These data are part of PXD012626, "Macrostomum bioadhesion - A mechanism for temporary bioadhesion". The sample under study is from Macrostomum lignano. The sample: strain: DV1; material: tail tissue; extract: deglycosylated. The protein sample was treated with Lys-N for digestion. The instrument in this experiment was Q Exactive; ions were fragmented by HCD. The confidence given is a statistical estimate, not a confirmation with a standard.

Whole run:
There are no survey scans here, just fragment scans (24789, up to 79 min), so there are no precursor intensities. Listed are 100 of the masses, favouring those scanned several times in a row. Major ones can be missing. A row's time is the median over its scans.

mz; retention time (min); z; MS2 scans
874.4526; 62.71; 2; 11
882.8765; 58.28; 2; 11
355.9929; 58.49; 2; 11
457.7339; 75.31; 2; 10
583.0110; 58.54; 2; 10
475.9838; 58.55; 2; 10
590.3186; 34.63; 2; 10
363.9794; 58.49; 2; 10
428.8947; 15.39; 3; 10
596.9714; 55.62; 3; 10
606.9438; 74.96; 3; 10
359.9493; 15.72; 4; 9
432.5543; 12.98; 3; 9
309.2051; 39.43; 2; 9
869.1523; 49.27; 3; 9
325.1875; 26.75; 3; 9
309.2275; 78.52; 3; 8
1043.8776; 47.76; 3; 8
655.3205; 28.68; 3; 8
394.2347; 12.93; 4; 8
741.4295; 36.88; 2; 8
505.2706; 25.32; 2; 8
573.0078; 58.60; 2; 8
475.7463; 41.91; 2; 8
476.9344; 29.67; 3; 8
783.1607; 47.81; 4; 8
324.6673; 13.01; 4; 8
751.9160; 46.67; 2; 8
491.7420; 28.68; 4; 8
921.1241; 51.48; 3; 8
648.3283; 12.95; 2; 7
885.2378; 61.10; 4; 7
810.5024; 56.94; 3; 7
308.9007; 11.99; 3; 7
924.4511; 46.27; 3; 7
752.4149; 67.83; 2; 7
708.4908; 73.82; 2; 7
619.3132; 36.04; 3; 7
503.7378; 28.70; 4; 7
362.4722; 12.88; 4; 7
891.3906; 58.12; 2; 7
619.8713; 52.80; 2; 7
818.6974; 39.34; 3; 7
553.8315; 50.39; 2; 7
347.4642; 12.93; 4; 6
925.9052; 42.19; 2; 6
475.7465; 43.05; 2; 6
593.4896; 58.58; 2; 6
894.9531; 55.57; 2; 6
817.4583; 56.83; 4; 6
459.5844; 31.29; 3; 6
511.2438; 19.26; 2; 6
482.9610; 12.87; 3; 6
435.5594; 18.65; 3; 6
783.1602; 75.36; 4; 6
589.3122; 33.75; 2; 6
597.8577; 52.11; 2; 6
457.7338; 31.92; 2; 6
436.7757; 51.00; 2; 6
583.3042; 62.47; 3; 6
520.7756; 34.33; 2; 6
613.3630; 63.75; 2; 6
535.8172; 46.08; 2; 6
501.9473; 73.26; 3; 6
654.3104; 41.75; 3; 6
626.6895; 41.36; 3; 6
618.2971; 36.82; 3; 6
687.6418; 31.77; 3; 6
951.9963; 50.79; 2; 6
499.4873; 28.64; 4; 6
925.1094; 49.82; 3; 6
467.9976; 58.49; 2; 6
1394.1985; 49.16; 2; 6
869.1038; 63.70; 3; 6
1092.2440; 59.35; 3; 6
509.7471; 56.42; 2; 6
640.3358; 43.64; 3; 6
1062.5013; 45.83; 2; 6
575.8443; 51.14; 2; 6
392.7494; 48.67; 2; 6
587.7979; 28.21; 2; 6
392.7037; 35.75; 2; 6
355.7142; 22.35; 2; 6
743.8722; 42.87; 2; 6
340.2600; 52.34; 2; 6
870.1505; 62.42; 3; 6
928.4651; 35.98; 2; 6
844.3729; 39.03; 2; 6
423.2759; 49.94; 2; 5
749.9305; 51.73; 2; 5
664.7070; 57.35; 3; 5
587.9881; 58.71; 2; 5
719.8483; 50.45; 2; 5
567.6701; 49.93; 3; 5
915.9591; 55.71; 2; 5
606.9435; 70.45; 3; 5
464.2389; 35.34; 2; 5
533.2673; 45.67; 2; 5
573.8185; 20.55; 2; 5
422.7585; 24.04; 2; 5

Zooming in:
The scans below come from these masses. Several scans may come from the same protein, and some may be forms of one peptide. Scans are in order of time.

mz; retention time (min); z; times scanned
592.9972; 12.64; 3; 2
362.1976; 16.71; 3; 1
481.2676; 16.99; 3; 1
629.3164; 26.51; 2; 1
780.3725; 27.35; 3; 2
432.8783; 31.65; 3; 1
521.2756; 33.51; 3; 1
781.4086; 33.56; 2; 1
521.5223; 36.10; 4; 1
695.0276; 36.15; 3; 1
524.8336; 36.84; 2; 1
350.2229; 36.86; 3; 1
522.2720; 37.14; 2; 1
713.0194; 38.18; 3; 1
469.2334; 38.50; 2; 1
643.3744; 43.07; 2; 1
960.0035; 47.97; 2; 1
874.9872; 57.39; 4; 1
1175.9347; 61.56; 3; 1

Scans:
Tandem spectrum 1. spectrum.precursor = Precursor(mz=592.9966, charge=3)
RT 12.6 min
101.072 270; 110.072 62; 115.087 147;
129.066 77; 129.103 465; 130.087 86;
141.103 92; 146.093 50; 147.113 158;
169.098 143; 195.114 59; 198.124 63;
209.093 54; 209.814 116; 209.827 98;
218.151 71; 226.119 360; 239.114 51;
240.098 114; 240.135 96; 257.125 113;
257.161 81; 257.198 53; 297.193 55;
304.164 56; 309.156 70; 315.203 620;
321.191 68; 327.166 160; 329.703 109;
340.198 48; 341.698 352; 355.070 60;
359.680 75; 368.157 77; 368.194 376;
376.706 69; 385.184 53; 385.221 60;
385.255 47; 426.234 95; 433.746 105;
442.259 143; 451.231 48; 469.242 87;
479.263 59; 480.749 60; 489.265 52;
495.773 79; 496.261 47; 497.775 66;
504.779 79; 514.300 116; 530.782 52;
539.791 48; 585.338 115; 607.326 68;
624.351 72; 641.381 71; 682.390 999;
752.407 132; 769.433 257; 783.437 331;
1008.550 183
Matched peaks:
  101.072 Q immonium
  129.103 b2^2+
  130.087 y1-NH3
  141.103 PA-CO internal
  147.113 y1
  169.098 PA internal
  198.124 QP-CO internal
  218.151 y2
  226.119 QP internal
  240.135 PAA internal
  257.125 QQ internal
  257.161 b4^2+
  257.198 b2
  297.193 y3-H2O
  309.156 PQT-H2O internal
  315.203 y3
  321.191 b5^2+
  327.166 PQT internal
  341.698 y7^2+
  368.194 PAAQ internal
  376.706 b6-NH3^2+
  385.184 QQQ internal
  385.221 b6^2+
  385.255 b3
  426.234 y4-NH3
  433.746 b7^2+
  489.265 b8-NH3^2+
  495.773 y10-H2O^2+
  496.261 y10-NH3^2+
  497.775 b8^2+
  504.779 y10^2+
  514.300 y5
  539.791 b9-NH3^2+
  585.338 y6
  624.351 b5-NH3
  641.381 b5
  682.390 y7
  752.407 b6-NH3
  769.433 b6
  783.437 y8
  1008.550 y10
Shortlist:
#1 KKQQQQPQTPAAQPAK [0.99]

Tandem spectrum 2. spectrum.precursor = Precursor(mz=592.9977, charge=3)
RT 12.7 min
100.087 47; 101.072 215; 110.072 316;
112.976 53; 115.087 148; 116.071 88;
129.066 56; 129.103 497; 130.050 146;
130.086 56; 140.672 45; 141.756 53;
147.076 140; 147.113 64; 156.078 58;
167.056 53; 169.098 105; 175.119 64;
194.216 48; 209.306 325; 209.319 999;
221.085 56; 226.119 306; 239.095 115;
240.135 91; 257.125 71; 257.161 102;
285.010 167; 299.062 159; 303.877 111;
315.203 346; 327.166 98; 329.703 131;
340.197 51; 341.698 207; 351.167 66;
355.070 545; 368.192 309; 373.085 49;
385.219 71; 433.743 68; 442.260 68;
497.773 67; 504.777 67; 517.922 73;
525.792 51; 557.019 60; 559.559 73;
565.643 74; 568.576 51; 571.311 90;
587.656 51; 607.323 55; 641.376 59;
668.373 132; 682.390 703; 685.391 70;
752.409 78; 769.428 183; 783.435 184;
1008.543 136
The same precursor as scan 1 and at about the same time. The peaks in common include that scan's b8^2+, y1, y3, y7, y7^2+, y8, y10 and y10^2+.
Matched peaks:
  101.072 Q immonium
  129.103 b2^2+
  130.086 y1-NH3
  147.113 y1
  240.135 PAA internal
  257.161 b4^2+
  315.203 y3
  327.166 PQT internal
  341.698 y7^2+
  368.192 PAAQ internal
  385.219 b6^2+
  433.743 b7^2+
  497.773 b8^2+
  504.777 y10^2+
  641.376 b5
  682.390 y7
  752.409 b6-NH3
  769.428 b6
  783.435 y8
  1008.543 y10
Shortlist:
#1 KKQQQQPQTPAAQPAK [0.99]

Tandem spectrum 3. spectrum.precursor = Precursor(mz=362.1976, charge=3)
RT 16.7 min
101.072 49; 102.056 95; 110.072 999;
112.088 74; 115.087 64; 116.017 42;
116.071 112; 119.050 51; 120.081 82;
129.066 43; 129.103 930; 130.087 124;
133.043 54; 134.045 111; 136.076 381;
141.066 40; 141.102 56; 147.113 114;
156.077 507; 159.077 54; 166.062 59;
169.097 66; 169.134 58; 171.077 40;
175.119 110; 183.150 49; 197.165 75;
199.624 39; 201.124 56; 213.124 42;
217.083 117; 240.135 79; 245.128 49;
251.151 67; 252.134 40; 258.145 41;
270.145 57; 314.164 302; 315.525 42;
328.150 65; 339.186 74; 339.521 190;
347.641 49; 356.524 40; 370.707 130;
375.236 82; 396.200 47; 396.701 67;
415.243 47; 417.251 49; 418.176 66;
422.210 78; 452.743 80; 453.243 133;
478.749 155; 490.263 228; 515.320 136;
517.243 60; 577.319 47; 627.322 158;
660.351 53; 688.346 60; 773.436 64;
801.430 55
Matched peaks:
  110.072 H immonium
  112.088 R-NH3 immonium
  201.124 y2-H2O
  213.124 b2-NH3
  314.164 y5^2+
  328.150 b3-NH3
  356.524 parent-NH3^3+
  370.707 y6^2+
  375.236 y3
  478.749 y8^2+
  490.263 y4
  627.322 y5
Shortlist:
#1 KTDLHDRLS [0.99]

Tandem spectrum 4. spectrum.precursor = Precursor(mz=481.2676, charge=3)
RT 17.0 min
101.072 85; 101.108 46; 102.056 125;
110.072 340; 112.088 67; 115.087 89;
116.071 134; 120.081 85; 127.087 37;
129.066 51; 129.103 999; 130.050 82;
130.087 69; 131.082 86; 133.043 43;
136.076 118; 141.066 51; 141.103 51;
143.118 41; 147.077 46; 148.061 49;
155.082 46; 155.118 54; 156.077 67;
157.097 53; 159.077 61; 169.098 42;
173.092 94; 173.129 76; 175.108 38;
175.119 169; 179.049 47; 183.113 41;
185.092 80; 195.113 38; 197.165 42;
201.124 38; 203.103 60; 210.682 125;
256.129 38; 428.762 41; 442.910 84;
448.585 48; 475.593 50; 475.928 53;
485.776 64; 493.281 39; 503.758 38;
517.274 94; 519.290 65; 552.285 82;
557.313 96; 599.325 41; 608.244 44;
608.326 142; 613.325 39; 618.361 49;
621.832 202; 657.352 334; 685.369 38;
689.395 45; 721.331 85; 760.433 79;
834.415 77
Matched peaks:
  101.072 Q immonium
  101.108 a1
  102.056 E immonium
  112.088 R-NH3 immonium
  175.119 y1
  183.113 b2-NH3
  428.762 y8^2+
  475.593 parent-NH3^3+
  475.928 parent-NH3^3+ iso1
  493.281 y9^2+
  557.313 y10^2+
  613.325 y11-NH3^2+
  621.832 y11^2+
  657.352 y12^2+
Shortlist:
#1 KAEQEQAARLAAR [0.99]

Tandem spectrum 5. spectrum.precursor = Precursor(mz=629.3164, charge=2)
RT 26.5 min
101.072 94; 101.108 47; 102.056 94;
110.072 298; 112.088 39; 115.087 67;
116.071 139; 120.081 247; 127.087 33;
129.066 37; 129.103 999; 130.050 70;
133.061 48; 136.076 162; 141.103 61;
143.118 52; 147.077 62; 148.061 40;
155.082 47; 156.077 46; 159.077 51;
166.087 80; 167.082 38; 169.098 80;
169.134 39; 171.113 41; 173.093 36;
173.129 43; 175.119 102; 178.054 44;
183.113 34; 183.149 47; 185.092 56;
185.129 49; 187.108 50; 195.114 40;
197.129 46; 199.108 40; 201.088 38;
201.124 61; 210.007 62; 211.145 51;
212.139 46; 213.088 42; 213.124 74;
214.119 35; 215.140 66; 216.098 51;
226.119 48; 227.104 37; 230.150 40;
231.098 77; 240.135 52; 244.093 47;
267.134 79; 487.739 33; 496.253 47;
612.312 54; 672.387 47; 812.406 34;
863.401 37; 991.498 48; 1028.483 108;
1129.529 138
Matched peaks:
  101.072 Q immonium
  101.108 a1
  112.088 R-NH3 immonium
  120.081 F immonium
  166.087 y1
  212.139 b2-H2O
  213.124 b2-NH3
  230.150 b2
  267.134 y2
  487.739 b8-NH3^2+
  496.253 b8^2+
  812.406 y6
  991.498 b8
  1028.483 y8
  1129.529 y9
Shortlist:
#1 KTTDRQFNTF [0.99]

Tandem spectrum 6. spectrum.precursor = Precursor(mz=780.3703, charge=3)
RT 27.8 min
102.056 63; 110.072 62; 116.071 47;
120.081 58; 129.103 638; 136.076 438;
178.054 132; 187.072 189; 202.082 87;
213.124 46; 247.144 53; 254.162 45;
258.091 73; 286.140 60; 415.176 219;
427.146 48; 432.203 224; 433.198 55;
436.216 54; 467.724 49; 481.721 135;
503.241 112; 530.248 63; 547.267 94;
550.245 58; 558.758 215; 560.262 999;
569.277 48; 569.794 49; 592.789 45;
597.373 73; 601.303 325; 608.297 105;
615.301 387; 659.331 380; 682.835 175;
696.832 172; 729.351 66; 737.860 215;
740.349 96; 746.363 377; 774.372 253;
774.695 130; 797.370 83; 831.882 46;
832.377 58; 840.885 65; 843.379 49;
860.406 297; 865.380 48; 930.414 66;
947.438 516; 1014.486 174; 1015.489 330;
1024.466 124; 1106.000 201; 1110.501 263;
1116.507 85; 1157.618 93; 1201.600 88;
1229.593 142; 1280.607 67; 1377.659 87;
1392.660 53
Matched peaks:
  136.076 Y immonium
  202.082 SN internal
  254.162 RP internal
  258.091 PC(cam) internal
  415.176 y3-NH3
  432.203 y3
  433.198 b6^2+
  481.721 b7^2+
  503.241 y4
  530.248 b8^2+
  550.245 b9-NH3^2+
  558.758 b9^2+
  560.262 y5
  608.297 b4
  615.301 b10^2+
  659.331 y6
  696.832 b11^2+
  729.351 y14-NH3^2+
  737.860 y14^2+
  740.349 b12^2+
  746.363 y7
  774.695 parent-NH3^3+
  797.370 b13^2+
  831.882 b14-H2O^2+
  832.377 b14-NH3^2+
  840.885 b14^2+
  843.379 y8-NH3
  860.406 y8
  865.380 b6
  930.414 y9-NH3
  947.438 y9
  1024.466 y18^2+
  1106.000 y19^2+
  1110.501 y10
  1116.507 b9
  1201.600 a10
  1229.593 b10
  1280.607 y12
  1377.659 y13
  1392.660 b11
Shortlist:
#1 KYC(cam)RPC(cam)PPGLYSNSVGAPRC(cam) [0.99]

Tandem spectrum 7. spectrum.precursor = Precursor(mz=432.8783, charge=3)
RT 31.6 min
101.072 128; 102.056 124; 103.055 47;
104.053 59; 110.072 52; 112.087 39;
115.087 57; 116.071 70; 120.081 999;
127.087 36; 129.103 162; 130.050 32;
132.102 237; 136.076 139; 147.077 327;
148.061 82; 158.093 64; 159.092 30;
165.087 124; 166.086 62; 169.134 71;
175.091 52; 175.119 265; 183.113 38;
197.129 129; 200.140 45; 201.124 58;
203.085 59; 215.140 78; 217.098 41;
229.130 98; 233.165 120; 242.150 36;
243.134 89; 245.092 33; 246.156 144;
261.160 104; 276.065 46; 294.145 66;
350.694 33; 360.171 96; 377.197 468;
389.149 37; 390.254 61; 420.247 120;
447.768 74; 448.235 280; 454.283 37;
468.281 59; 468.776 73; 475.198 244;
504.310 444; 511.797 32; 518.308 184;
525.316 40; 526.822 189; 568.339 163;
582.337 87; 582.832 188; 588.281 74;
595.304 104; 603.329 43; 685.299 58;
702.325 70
Matched peaks:
  104.053 M immonium
  112.087 R-NH3 immonium
  120.081 F immonium
  158.093 y1-NH3
  175.091 AM-CO internal
  175.119 y1
  183.113 b2-NH3
  200.140 b2
  203.085 AM internal
  229.130 y2-NH3
  246.156 y2
  276.065 C(cam)D internal
  360.171 b3
  377.197 y3
  389.149 C(cam)DL internal
  448.235 y4
  475.198 b4
  588.281 b5
  595.304 y5
  685.299 b6-NH3
  702.325 b6
Shortlist:
#1 KAC(cam)DLNFAMAR [0.99]

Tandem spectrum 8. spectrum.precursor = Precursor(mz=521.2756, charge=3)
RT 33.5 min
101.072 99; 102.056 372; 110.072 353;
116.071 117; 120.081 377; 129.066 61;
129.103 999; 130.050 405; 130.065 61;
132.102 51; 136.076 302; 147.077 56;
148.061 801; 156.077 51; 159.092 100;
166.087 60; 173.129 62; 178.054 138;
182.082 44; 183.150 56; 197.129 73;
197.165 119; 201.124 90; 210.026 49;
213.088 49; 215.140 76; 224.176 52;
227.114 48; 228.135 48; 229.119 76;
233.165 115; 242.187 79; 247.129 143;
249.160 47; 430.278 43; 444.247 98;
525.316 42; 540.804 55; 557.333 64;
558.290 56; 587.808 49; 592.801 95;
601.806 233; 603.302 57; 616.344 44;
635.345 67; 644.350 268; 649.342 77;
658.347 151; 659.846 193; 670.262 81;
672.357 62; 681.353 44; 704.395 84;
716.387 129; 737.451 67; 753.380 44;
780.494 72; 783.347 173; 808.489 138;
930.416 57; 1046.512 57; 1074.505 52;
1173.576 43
Matched peaks:
  102.056 E immonium
  130.050 y1-H2O
  148.061 y1
  224.176 b2-H2O
  229.119 y2-H2O
  242.187 b2
  247.129 y2
  444.247 b4
  557.333 b5
  558.290 b10^2+
  592.801 b11-H2O^2+
  601.806 b11^2+
  649.342 b12-H2O^2+
  658.347 b12^2+
  672.357 b6
  704.395 y6
Shortlist:
#1 KLSDLDGETRSIVE [0.99]

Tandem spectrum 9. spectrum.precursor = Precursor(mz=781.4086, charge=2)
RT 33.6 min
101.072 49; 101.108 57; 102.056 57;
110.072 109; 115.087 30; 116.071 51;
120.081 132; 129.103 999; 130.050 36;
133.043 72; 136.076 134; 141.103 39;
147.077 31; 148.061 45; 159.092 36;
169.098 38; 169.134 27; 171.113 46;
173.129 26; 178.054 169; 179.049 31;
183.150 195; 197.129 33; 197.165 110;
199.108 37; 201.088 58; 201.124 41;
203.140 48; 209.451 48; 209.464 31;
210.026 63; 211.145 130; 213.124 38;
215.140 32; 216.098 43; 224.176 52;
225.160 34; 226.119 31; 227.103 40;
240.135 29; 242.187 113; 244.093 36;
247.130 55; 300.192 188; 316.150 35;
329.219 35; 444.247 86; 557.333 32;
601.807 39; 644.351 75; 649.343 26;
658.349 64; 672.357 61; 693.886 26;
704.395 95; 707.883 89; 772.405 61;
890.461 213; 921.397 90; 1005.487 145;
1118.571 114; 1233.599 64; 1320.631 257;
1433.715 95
The same neutral mass as scan 8, at another charge and at about the same time. The peaks in common include scan 8's b4, b5, b6, b11^2+, b12^2+, y1, y2 and y6.
Matched peaks:
  101.108 a1
  102.056 E immonium
  130.050 y1-H2O
  148.061 y1
  224.176 b2-H2O
  225.160 b2-NH3
  242.187 b2
  247.130 y2
  300.192 SIV internal
  316.150 LSD internal
  329.219 b3
  444.247 b4
  557.333 b5
  601.807 b11^2+
  649.343 b12-H2O^2+
  658.349 b12^2+
  672.357 b6
  704.395 y6
  707.883 b13^2+
  772.405 parent-H2O^2+
  890.461 y8
  1005.487 y9
  1118.571 y10
  1233.599 y11
  1320.631 y12
  1433.715 y13
Shortlist:
#1 KLSDLDGETRSIVE [0.99]

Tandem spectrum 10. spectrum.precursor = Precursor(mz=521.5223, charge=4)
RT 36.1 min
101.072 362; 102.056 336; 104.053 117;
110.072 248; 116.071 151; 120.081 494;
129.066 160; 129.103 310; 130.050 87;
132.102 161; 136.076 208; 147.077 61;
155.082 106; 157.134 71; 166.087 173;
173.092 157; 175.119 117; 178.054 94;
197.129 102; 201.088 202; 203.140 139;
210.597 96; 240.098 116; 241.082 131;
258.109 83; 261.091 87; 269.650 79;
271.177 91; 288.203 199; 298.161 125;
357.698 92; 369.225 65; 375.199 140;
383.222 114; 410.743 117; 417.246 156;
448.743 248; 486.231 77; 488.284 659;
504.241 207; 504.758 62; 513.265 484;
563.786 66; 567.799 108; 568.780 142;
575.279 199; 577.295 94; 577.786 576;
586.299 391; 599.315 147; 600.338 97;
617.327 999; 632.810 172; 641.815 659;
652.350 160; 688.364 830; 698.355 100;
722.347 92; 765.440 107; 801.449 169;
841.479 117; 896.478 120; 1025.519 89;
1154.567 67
Matched peaks:
  101.072 Q immonium
  102.056 E immonium
  104.053 M immonium
  110.072 H immonium
  132.102 y1
  173.092 AE-CO internal
  201.088 AE internal
  240.098 EQ-H2O internal
  258.109 EQ internal
  261.091 ME internal
  271.177 y2-NH3
  288.203 y2
  383.222 b6^2+
  417.246 y3
  448.743 b7^2+
  486.231 EAER internal
  488.284 y4
  513.265 b8^2+
  568.780 b9-H2O^2+
  577.786 b9^2+
  599.315 y5-H2O
  617.327 y5
  632.810 b10-H2O^2+
  641.815 b10^2+
  652.350 b5
  688.364 y6
  698.355 b11^2+
  765.440 b6
  801.449 y7
  896.478 b7
  1025.519 b8
  1154.567 b9
Shortlist:
#1 KRHTELMEEQLAEAERL [0.99]

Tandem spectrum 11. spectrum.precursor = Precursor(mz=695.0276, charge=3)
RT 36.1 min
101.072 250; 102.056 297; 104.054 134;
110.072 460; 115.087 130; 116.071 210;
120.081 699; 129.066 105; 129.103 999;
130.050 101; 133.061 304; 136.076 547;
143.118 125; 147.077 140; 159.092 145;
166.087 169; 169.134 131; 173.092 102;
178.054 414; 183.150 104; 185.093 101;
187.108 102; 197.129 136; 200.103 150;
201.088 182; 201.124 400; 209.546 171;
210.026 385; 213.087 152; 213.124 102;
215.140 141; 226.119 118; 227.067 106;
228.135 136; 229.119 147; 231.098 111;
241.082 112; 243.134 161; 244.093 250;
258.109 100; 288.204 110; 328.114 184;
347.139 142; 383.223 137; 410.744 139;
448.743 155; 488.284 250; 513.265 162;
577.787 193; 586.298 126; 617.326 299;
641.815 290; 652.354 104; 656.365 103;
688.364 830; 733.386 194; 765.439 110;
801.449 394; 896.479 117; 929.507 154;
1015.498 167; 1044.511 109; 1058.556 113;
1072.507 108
The same neutral mass as scan 10, in a different charge state and at about the same time. The peaks in common include scan 10's b8^2+, b9^2+, b10^2+, y2, y4, y5, y6 and y7.
Matched peaks:
  101.072 Q immonium
  102.056 E immonium
  104.054 M immonium
  110.072 H immonium
  288.204 y2
  383.223 b6^2+
  448.743 b7^2+
  488.284 y4
  513.265 b8^2+
  577.787 b9^2+
  617.326 y5
  641.815 b10^2+
  652.354 b5
  688.364 y6
  765.439 b6
  801.449 y7
  896.479 b7
  929.507 y8
  1058.556 y9
Shortlist:
#1 KRHTELMEEQLAEAERL [0.99]

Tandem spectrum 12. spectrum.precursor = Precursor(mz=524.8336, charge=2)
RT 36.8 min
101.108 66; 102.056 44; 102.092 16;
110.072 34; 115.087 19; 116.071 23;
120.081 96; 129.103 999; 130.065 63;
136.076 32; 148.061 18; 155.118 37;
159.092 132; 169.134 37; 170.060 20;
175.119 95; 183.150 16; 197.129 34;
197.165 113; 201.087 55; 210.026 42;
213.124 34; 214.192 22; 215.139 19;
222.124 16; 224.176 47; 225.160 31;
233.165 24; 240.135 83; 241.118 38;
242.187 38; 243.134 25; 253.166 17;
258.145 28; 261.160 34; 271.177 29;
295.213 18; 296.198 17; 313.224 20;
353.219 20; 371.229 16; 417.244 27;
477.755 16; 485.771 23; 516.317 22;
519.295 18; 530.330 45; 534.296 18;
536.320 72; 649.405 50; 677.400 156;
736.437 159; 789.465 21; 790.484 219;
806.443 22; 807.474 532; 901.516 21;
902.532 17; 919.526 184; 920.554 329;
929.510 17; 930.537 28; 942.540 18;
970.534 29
Matched peaks:
  101.108 a1
  120.081 F immonium
  175.119 y1
  214.192 a2
  224.176 b2-H2O
  225.160 b2-NH3
  242.187 b2
  271.177 y2-NH3
  295.213 b3-H2O
  296.198 b3-NH3
  313.224 b3
  516.317 parent-NH3^2+
  519.295 y4-NH3
  536.320 y4
  649.405 y5
  736.437 y6
  789.465 y7-H2O
  807.474 y7
  920.554 y8
Shortlist:
#1 KLASITFLR [0.90]

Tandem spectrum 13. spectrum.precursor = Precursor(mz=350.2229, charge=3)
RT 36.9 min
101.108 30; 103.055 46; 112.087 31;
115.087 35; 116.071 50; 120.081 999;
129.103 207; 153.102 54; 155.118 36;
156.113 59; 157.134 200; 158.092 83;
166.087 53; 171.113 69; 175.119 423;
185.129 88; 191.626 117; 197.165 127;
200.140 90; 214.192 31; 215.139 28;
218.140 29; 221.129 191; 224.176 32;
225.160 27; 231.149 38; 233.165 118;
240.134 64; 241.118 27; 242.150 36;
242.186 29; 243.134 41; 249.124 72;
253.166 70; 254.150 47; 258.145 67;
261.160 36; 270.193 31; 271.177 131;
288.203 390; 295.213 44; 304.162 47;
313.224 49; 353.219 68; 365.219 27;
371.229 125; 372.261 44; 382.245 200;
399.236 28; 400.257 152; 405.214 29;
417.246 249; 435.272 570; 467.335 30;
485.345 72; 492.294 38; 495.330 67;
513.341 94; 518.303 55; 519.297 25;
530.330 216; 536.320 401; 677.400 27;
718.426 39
The same neutral mass as scan 12, in a different charge state and at about the same time. Shared peaks include scan 12's b2, b3, y1 and y4.
Matched peaks:
  101.108 a1
  112.087 R-NH3 immonium
  120.081 F immonium
  157.134 LA-CO internal
  158.092 y1-NH3
  175.119 y1
  185.129 LA internal
  191.626 b4-H2O^2+
  214.192 a2
  215.139 IT internal
  218.140 y3^2+
  221.129 TF-CO internal
  224.176 b2-H2O
  225.160 b2-NH3
  233.165 FL-CO internal
  242.186 b2
  249.124 TF internal
  261.160 FL internal
  270.193 y2-H2O
  271.177 y2-NH3
  288.203 y2
  295.213 b3-H2O
  313.224 b3
  372.261 a4
  382.245 b4-H2O
  400.257 b4
  435.272 y3
  485.345 a5
  495.330 b5-H2O
  513.341 b5
  519.297 y4-NH3
  536.320 y4
  718.426 y6-H2O
Shortlist:
#1 KLASITFLR [0.99]

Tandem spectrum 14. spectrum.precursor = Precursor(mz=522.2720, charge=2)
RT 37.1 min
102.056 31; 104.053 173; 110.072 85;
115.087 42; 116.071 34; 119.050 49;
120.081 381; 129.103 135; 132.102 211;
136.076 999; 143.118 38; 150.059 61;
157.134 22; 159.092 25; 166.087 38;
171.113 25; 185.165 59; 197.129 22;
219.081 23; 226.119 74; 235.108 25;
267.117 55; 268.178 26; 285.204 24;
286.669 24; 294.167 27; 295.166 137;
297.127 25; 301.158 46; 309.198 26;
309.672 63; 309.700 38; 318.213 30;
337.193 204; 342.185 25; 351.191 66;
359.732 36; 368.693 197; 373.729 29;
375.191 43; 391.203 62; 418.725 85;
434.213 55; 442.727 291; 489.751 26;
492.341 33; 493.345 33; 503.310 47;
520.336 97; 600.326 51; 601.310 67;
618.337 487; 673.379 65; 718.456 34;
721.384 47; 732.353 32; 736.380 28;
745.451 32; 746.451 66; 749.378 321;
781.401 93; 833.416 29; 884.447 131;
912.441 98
Matched peaks:
  104.053 M immonium
  120.081 F immonium
  132.102 y1
  136.076 Y immonium
  268.178 b2-NH3
  285.204 b2
  295.166 y2
  301.158 b5-NH3^2+
  309.672 b5^2+
  375.191 b6^2+
  503.310 b4
  600.326 b5-H2O
  601.310 b5-NH3
  618.337 b5
  721.384 a6
  732.353 b6-NH3
  749.378 b6
  884.447 a7
  912.441 b7
Shortlist:
#1 KRAFDMYL [0.99]

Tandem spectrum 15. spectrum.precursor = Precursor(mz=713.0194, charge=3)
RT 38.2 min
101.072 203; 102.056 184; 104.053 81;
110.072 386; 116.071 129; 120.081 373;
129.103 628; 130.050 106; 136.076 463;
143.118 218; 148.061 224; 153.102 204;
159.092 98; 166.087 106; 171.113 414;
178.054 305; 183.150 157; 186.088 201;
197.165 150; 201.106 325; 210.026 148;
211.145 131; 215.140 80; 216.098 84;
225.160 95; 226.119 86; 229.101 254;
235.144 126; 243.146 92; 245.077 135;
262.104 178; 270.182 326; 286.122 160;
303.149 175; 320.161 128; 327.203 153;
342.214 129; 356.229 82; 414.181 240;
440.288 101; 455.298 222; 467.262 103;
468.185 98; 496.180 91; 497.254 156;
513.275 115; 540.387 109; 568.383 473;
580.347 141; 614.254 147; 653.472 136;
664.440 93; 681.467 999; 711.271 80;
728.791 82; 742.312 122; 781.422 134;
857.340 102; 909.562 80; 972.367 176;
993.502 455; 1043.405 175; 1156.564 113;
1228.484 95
Matched peaks:
  101.072 Q immonium
  102.056 E immonium
  104.053 M immonium
  110.072 H immonium
  130.050 y1-H2O
  148.061 y1
  226.119 b2-NH3
  243.146 b2
  245.077 y2-NH3
  262.104 y2
  286.122 PMG internal
  327.203 NVL internal
  342.214 b3
  414.181 PMGQ internal
  440.288 NVLL internal
  455.298 b4
  540.387 a5
  568.383 b5
  614.254 y5
  653.472 a6
  664.440 b6-NH3
  681.467 b6
  728.791 y14^2+
  742.312 y7
  857.340 y8
  909.562 b8
  972.367 y9
  1043.405 y10
  1228.484 y12
Shortlist:
#1 KNVLLLPMGQADDGAHSQNE [0.99]

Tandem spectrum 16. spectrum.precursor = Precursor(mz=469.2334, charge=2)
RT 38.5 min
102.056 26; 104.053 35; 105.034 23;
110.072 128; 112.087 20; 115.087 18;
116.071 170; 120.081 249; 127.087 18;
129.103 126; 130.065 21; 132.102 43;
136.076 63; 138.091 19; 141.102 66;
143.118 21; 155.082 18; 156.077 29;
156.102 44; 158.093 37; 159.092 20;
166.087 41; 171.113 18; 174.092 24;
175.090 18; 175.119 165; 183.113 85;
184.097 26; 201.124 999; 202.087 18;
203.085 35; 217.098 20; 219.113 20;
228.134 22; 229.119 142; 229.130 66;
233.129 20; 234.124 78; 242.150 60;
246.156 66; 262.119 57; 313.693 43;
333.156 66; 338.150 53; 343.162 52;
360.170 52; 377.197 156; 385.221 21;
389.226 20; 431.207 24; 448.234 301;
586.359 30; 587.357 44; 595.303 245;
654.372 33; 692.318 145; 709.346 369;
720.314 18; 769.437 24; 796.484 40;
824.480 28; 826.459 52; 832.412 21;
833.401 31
Relative to scan 7, this peptide measures about 359.16 Da lighter. Shared peaks include scan 7's y1, y2, y3, y4 and y5. Moved by the same mass: that scan's b5 to 229.119 (b2 here), b6 to 343.162 (b3 here).
Matched peaks:
  104.053 M immonium
  112.087 R-NH3 immonium
  120.081 F immonium
  158.093 y1-NH3
  175.090 AM-CO internal
  175.119 y1
  201.124 a2
  203.085 AM internal
  219.113 FA internal
  228.134 LN internal
  229.119 b2
  229.130 y2-NH3
  234.124 NF-CO internal
  246.156 y2
  262.119 NF internal
  333.156 NFA internal
  343.162 b3
  360.170 y3-NH3
  377.197 y3
  431.207 y4-NH3
  448.234 y4
  595.303 y5
  709.346 y6
Shortlist:
#1 DLNFAMAR [0.99]

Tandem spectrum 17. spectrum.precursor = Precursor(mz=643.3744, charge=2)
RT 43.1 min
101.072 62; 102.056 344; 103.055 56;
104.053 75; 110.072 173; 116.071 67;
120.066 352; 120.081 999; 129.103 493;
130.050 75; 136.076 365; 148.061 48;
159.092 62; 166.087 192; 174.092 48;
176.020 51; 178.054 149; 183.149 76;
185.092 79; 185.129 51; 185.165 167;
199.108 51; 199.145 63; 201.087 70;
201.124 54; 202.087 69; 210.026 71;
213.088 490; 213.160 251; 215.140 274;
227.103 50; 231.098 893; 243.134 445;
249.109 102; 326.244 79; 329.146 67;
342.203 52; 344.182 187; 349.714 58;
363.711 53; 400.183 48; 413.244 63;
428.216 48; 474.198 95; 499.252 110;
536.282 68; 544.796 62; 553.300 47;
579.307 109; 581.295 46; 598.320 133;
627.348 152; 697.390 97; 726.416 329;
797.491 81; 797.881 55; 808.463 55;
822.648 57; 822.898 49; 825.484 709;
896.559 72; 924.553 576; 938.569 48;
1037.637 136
Matched peaks:
  102.056 y1-H2O
  120.066 y1
  231.098 y2-H2O
  249.109 y2
  329.146 NDV internal
  342.203 VLE internal
  344.182 y3-H2O
  363.711 b7^2+
  400.183 GLND internal
  413.244 b8^2+
  428.216 NDVV internal
  627.348 b6
  726.416 b7
  797.491 a8
  808.463 b8-NH3
  825.484 b8
  896.559 a9
  924.553 b9
  1037.637 b10
Shortlist:
#1 KVGLNDVVVLET [0.99]

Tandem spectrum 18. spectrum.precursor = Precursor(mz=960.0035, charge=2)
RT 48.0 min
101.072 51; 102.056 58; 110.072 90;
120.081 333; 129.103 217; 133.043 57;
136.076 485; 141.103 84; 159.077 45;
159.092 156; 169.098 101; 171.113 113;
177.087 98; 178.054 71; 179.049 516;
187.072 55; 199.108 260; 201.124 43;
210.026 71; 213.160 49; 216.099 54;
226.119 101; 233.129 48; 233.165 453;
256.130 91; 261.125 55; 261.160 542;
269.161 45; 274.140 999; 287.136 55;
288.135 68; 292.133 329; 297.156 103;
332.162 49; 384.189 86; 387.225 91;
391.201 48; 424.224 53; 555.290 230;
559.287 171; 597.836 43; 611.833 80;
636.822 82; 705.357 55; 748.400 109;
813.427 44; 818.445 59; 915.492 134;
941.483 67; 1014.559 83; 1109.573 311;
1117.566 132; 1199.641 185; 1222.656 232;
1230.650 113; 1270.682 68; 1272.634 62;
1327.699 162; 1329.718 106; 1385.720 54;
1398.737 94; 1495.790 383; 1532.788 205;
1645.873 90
Matched peaks:
  101.072 Q immonium
  120.081 F immonium
  136.076 Y immonium
  141.103 PA-CO internal
  159.077 y2-H2O
  169.098 PA internal
  171.113 PT-CO internal
  177.087 y2
  199.108 PT internal
  201.124 SL internal
  226.119 PAG internal
  233.129 YP-CO internal
  233.165 a2
  256.130 y3-H2O
  261.125 YP internal
  261.160 b2
  274.140 y3
  297.156 PAGA internal
  332.162 YPA internal
  387.225 y4
  424.224 b3
  748.400 y16^2+
  915.492 y9
  1014.559 y10
  1199.641 y12
  1270.682 y13
  1327.699 y14
  1398.737 y15
  1495.790 y16
  1532.788 b15
  1645.873 b16
Shortlist:
#1 FLYPAGAGQVGRSLDLPTG [0.99]

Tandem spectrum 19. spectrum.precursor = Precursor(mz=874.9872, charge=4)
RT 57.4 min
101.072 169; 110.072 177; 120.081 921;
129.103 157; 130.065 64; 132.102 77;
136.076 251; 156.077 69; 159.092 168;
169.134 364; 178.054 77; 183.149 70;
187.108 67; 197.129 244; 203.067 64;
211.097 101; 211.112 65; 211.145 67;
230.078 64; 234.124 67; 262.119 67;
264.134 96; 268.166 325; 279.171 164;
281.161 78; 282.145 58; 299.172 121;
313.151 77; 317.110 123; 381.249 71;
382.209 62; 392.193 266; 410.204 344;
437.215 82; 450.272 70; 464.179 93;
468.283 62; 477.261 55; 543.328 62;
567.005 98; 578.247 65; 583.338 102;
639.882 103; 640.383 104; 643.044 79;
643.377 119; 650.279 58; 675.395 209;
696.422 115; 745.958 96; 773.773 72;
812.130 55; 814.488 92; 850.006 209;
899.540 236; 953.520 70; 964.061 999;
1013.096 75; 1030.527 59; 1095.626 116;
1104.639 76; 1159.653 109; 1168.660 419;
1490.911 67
Matched peaks:
  101.072 Q immonium
  110.072 H immonium
  120.081 F immonium
  132.102 y1
  169.134 PV-CO internal
  187.108 SV internal
  197.129 PV internal
  203.067 SD internal
  230.078 DN internal
  234.124 NF-CO internal
  262.119 NF internal
  264.134 PPS-H2O internal
  268.166 PVA internal
  279.171 y2
  282.145 PPS internal
  313.151 PSQ internal
  317.110 SDN internal
  381.249 PVAL internal
  410.204 PPSQ internal
  437.215 HAVE internal
  464.179 SDNF internal
  468.283 PVALS internal
  477.261 b8^2+
  543.328 b14^3+
  567.005 b15^3+
  578.247 y5-NH3
  583.338 b10^2+
  639.882 b11^2+
  640.383 b11^2+ iso1
  643.044 b17^3+
  643.377 b17^3+ iso1
  675.395 b18^3+
  696.422 b12^2+
  745.958 b13^2+
  814.488 b14^2+
  850.006 b15^2+
  899.540 b16^2+
  953.520 b8
  964.061 b17^2+
  1095.626 b20-H2O^2+
  1104.639 b20^2+
  1159.653 b21-H2O^2+
  1168.660 b21^2+
  1490.911 b13
Shortlist:
#1 KQVRQPTDVLLLVHAVEPPSQPVALSVSDNFL [0.90]

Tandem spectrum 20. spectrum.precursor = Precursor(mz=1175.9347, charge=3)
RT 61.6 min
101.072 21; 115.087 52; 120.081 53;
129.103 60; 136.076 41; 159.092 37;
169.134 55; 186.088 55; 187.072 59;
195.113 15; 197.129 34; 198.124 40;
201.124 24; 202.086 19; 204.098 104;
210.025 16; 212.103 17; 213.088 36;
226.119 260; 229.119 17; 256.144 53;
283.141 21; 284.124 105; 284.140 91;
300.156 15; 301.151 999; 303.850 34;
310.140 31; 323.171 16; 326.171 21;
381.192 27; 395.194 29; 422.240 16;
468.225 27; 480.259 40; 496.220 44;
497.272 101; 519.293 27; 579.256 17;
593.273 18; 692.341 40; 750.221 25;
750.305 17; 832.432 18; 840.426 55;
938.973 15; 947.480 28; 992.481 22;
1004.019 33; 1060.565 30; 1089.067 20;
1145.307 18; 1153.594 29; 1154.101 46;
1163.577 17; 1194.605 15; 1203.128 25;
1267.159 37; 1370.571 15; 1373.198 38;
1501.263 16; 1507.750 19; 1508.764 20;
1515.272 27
Matched peaks:
  101.072 Q immonium
  120.081 F immonium
  136.076 Y immonium
  159.092 W immonium
  169.134 PV-CO internal
  186.088 y2-H2O
  187.072 y2-NH3
  197.129 PV internal
  198.124 QP-CO internal
  201.124 EV-CO internal
  204.098 y2
  213.088 PD internal
  226.119 QP internal
  229.119 EV internal
  256.144 PW-CO internal
  283.141 y3-H2O
  284.124 y3-NH3
  284.140 PW internal
  300.156 LGE internal
  301.151 y3
  310.140 PDP internal
  381.192 PWP internal
  422.240 PVPQ internal
  480.259 PWPV internal
  496.220 PDPW internal
  497.272 y5
  593.273 PDPWP internal
  692.341 PDPWPV internal
  832.432 b13^2+
  938.973 b15-NH3^2+
  947.480 b15^2+
  992.481 y9
  1004.019 b16^2+
  1060.565 b17^2+
  1089.067 b18^2+
  1153.594 b19^2+
  1154.101 b19^2+ iso1
  1194.605 b20-NH3^2+
  1203.128 b20^2+
  1267.159 b21^2+
  1373.198 b23^2+
Shortlist:
#1 KFLQPVQRC(cam)ETYLTELLGEVQPDPWPVPQG with an M+1 precursor [0.90]

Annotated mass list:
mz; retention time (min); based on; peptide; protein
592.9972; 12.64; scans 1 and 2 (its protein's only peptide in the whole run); KKQQQQPQTPAAQPAK; MICOS complex subunit MIC60 (A0A267FQU1) (rests on one peptide)
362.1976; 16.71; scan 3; KTDLHDRLS; nicotinamidase (A0A1I8JJI6)
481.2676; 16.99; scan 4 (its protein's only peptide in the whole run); KAEQEQAARLAAR; TPR_REGION domain-containing protein (A0A267F6X5) (rests on one peptide)
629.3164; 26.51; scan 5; KTTDRQFNTF; Ephrin_rec_like domain-containing protein (A0A1I8IV39)
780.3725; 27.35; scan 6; KYC(cam)RPC(cam)PPGLYSNSVGAPRC(cam); Ephrin_rec_like domain-containing protein (A0A1I8IV39)
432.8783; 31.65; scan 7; KAC(cam)DLNFAMAR; Ephrin_rec_like domain-containing protein (A0A1I8IV39)
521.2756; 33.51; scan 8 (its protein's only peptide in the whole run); KLSDLDGETRSIVE; Nuclear migration protein nudC (A0A267FD95) (rests on one peptide)
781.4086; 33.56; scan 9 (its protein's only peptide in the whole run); KLSDLDGETRSIVE; Nuclear migration protein nudC (A0A267FD95) (rests on one peptide)
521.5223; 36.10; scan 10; KRHTELMEEQLAEAERL; Usp domain-containing protein (A0A1I8JPE0)
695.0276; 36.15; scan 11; KRHTELMEEQLAEAERL; Usp domain-containing protein (A0A1I8JPE0)
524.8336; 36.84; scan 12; KLASITFLR; Ephrin_rec_like domain-containing protein (A0A1I8IV39)
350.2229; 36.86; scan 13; KLASITFLR; Ephrin_rec_like domain-containing protein (A0A1I8IV39)
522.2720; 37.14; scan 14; KRAFDMYL; Usp domain-containing protein (A0A1I8JPE0)
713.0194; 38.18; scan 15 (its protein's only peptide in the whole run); KNVLLLPMGQADDGAHSQNE; Peptidase M20 dimerisation domain-containing protein (A0A267GHE5) (rests on one peptide)
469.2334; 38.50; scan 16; DLNFAMAR; Ephrin_rec_like domain-containing protein (A0A1I8IV39)
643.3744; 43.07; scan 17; KVGLNDVVVLET; nicotinamidase (A0A1I8JJI6)
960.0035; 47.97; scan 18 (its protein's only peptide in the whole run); FLYPAGAGQVGRSLDLPTG; Translocon-associated protein subunit alpha (A0A1I8IMW4) (rests on one peptide)
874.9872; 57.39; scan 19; KQVRQPTDVLLLVHAVEPPSQPVALSVSDNFL; Usp domain-containing protein (A0A1I8JPE0)
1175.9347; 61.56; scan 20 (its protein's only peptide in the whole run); KFLQPVQRC(cam)ETYLTELLGEVQPDPWPVPQG with an M+1 precursor; Protein transport protein SEC23 (A0A267G400) (rests on one peptide)

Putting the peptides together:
- Scans 3 and 17: 2 peptides of nicotinamidase (A0A1I8JJI6). These scans cover residues 177-188 and 247-255 of its 351 residues.
- Scans 5, 6, 7, 12, 13 and 16: 5 peptides of Ephrin_rec_like domain-containing protein (A0A1I8IV39). These scans cover residues 72-102, 144-153 and 171-179 of its 401 residues.
- Scans 10, 11, 14 and 19: 3 peptides of Usp domain-containing protein (A0A1I8JPE0). These scans cover residues 35-91 of its 373 residues.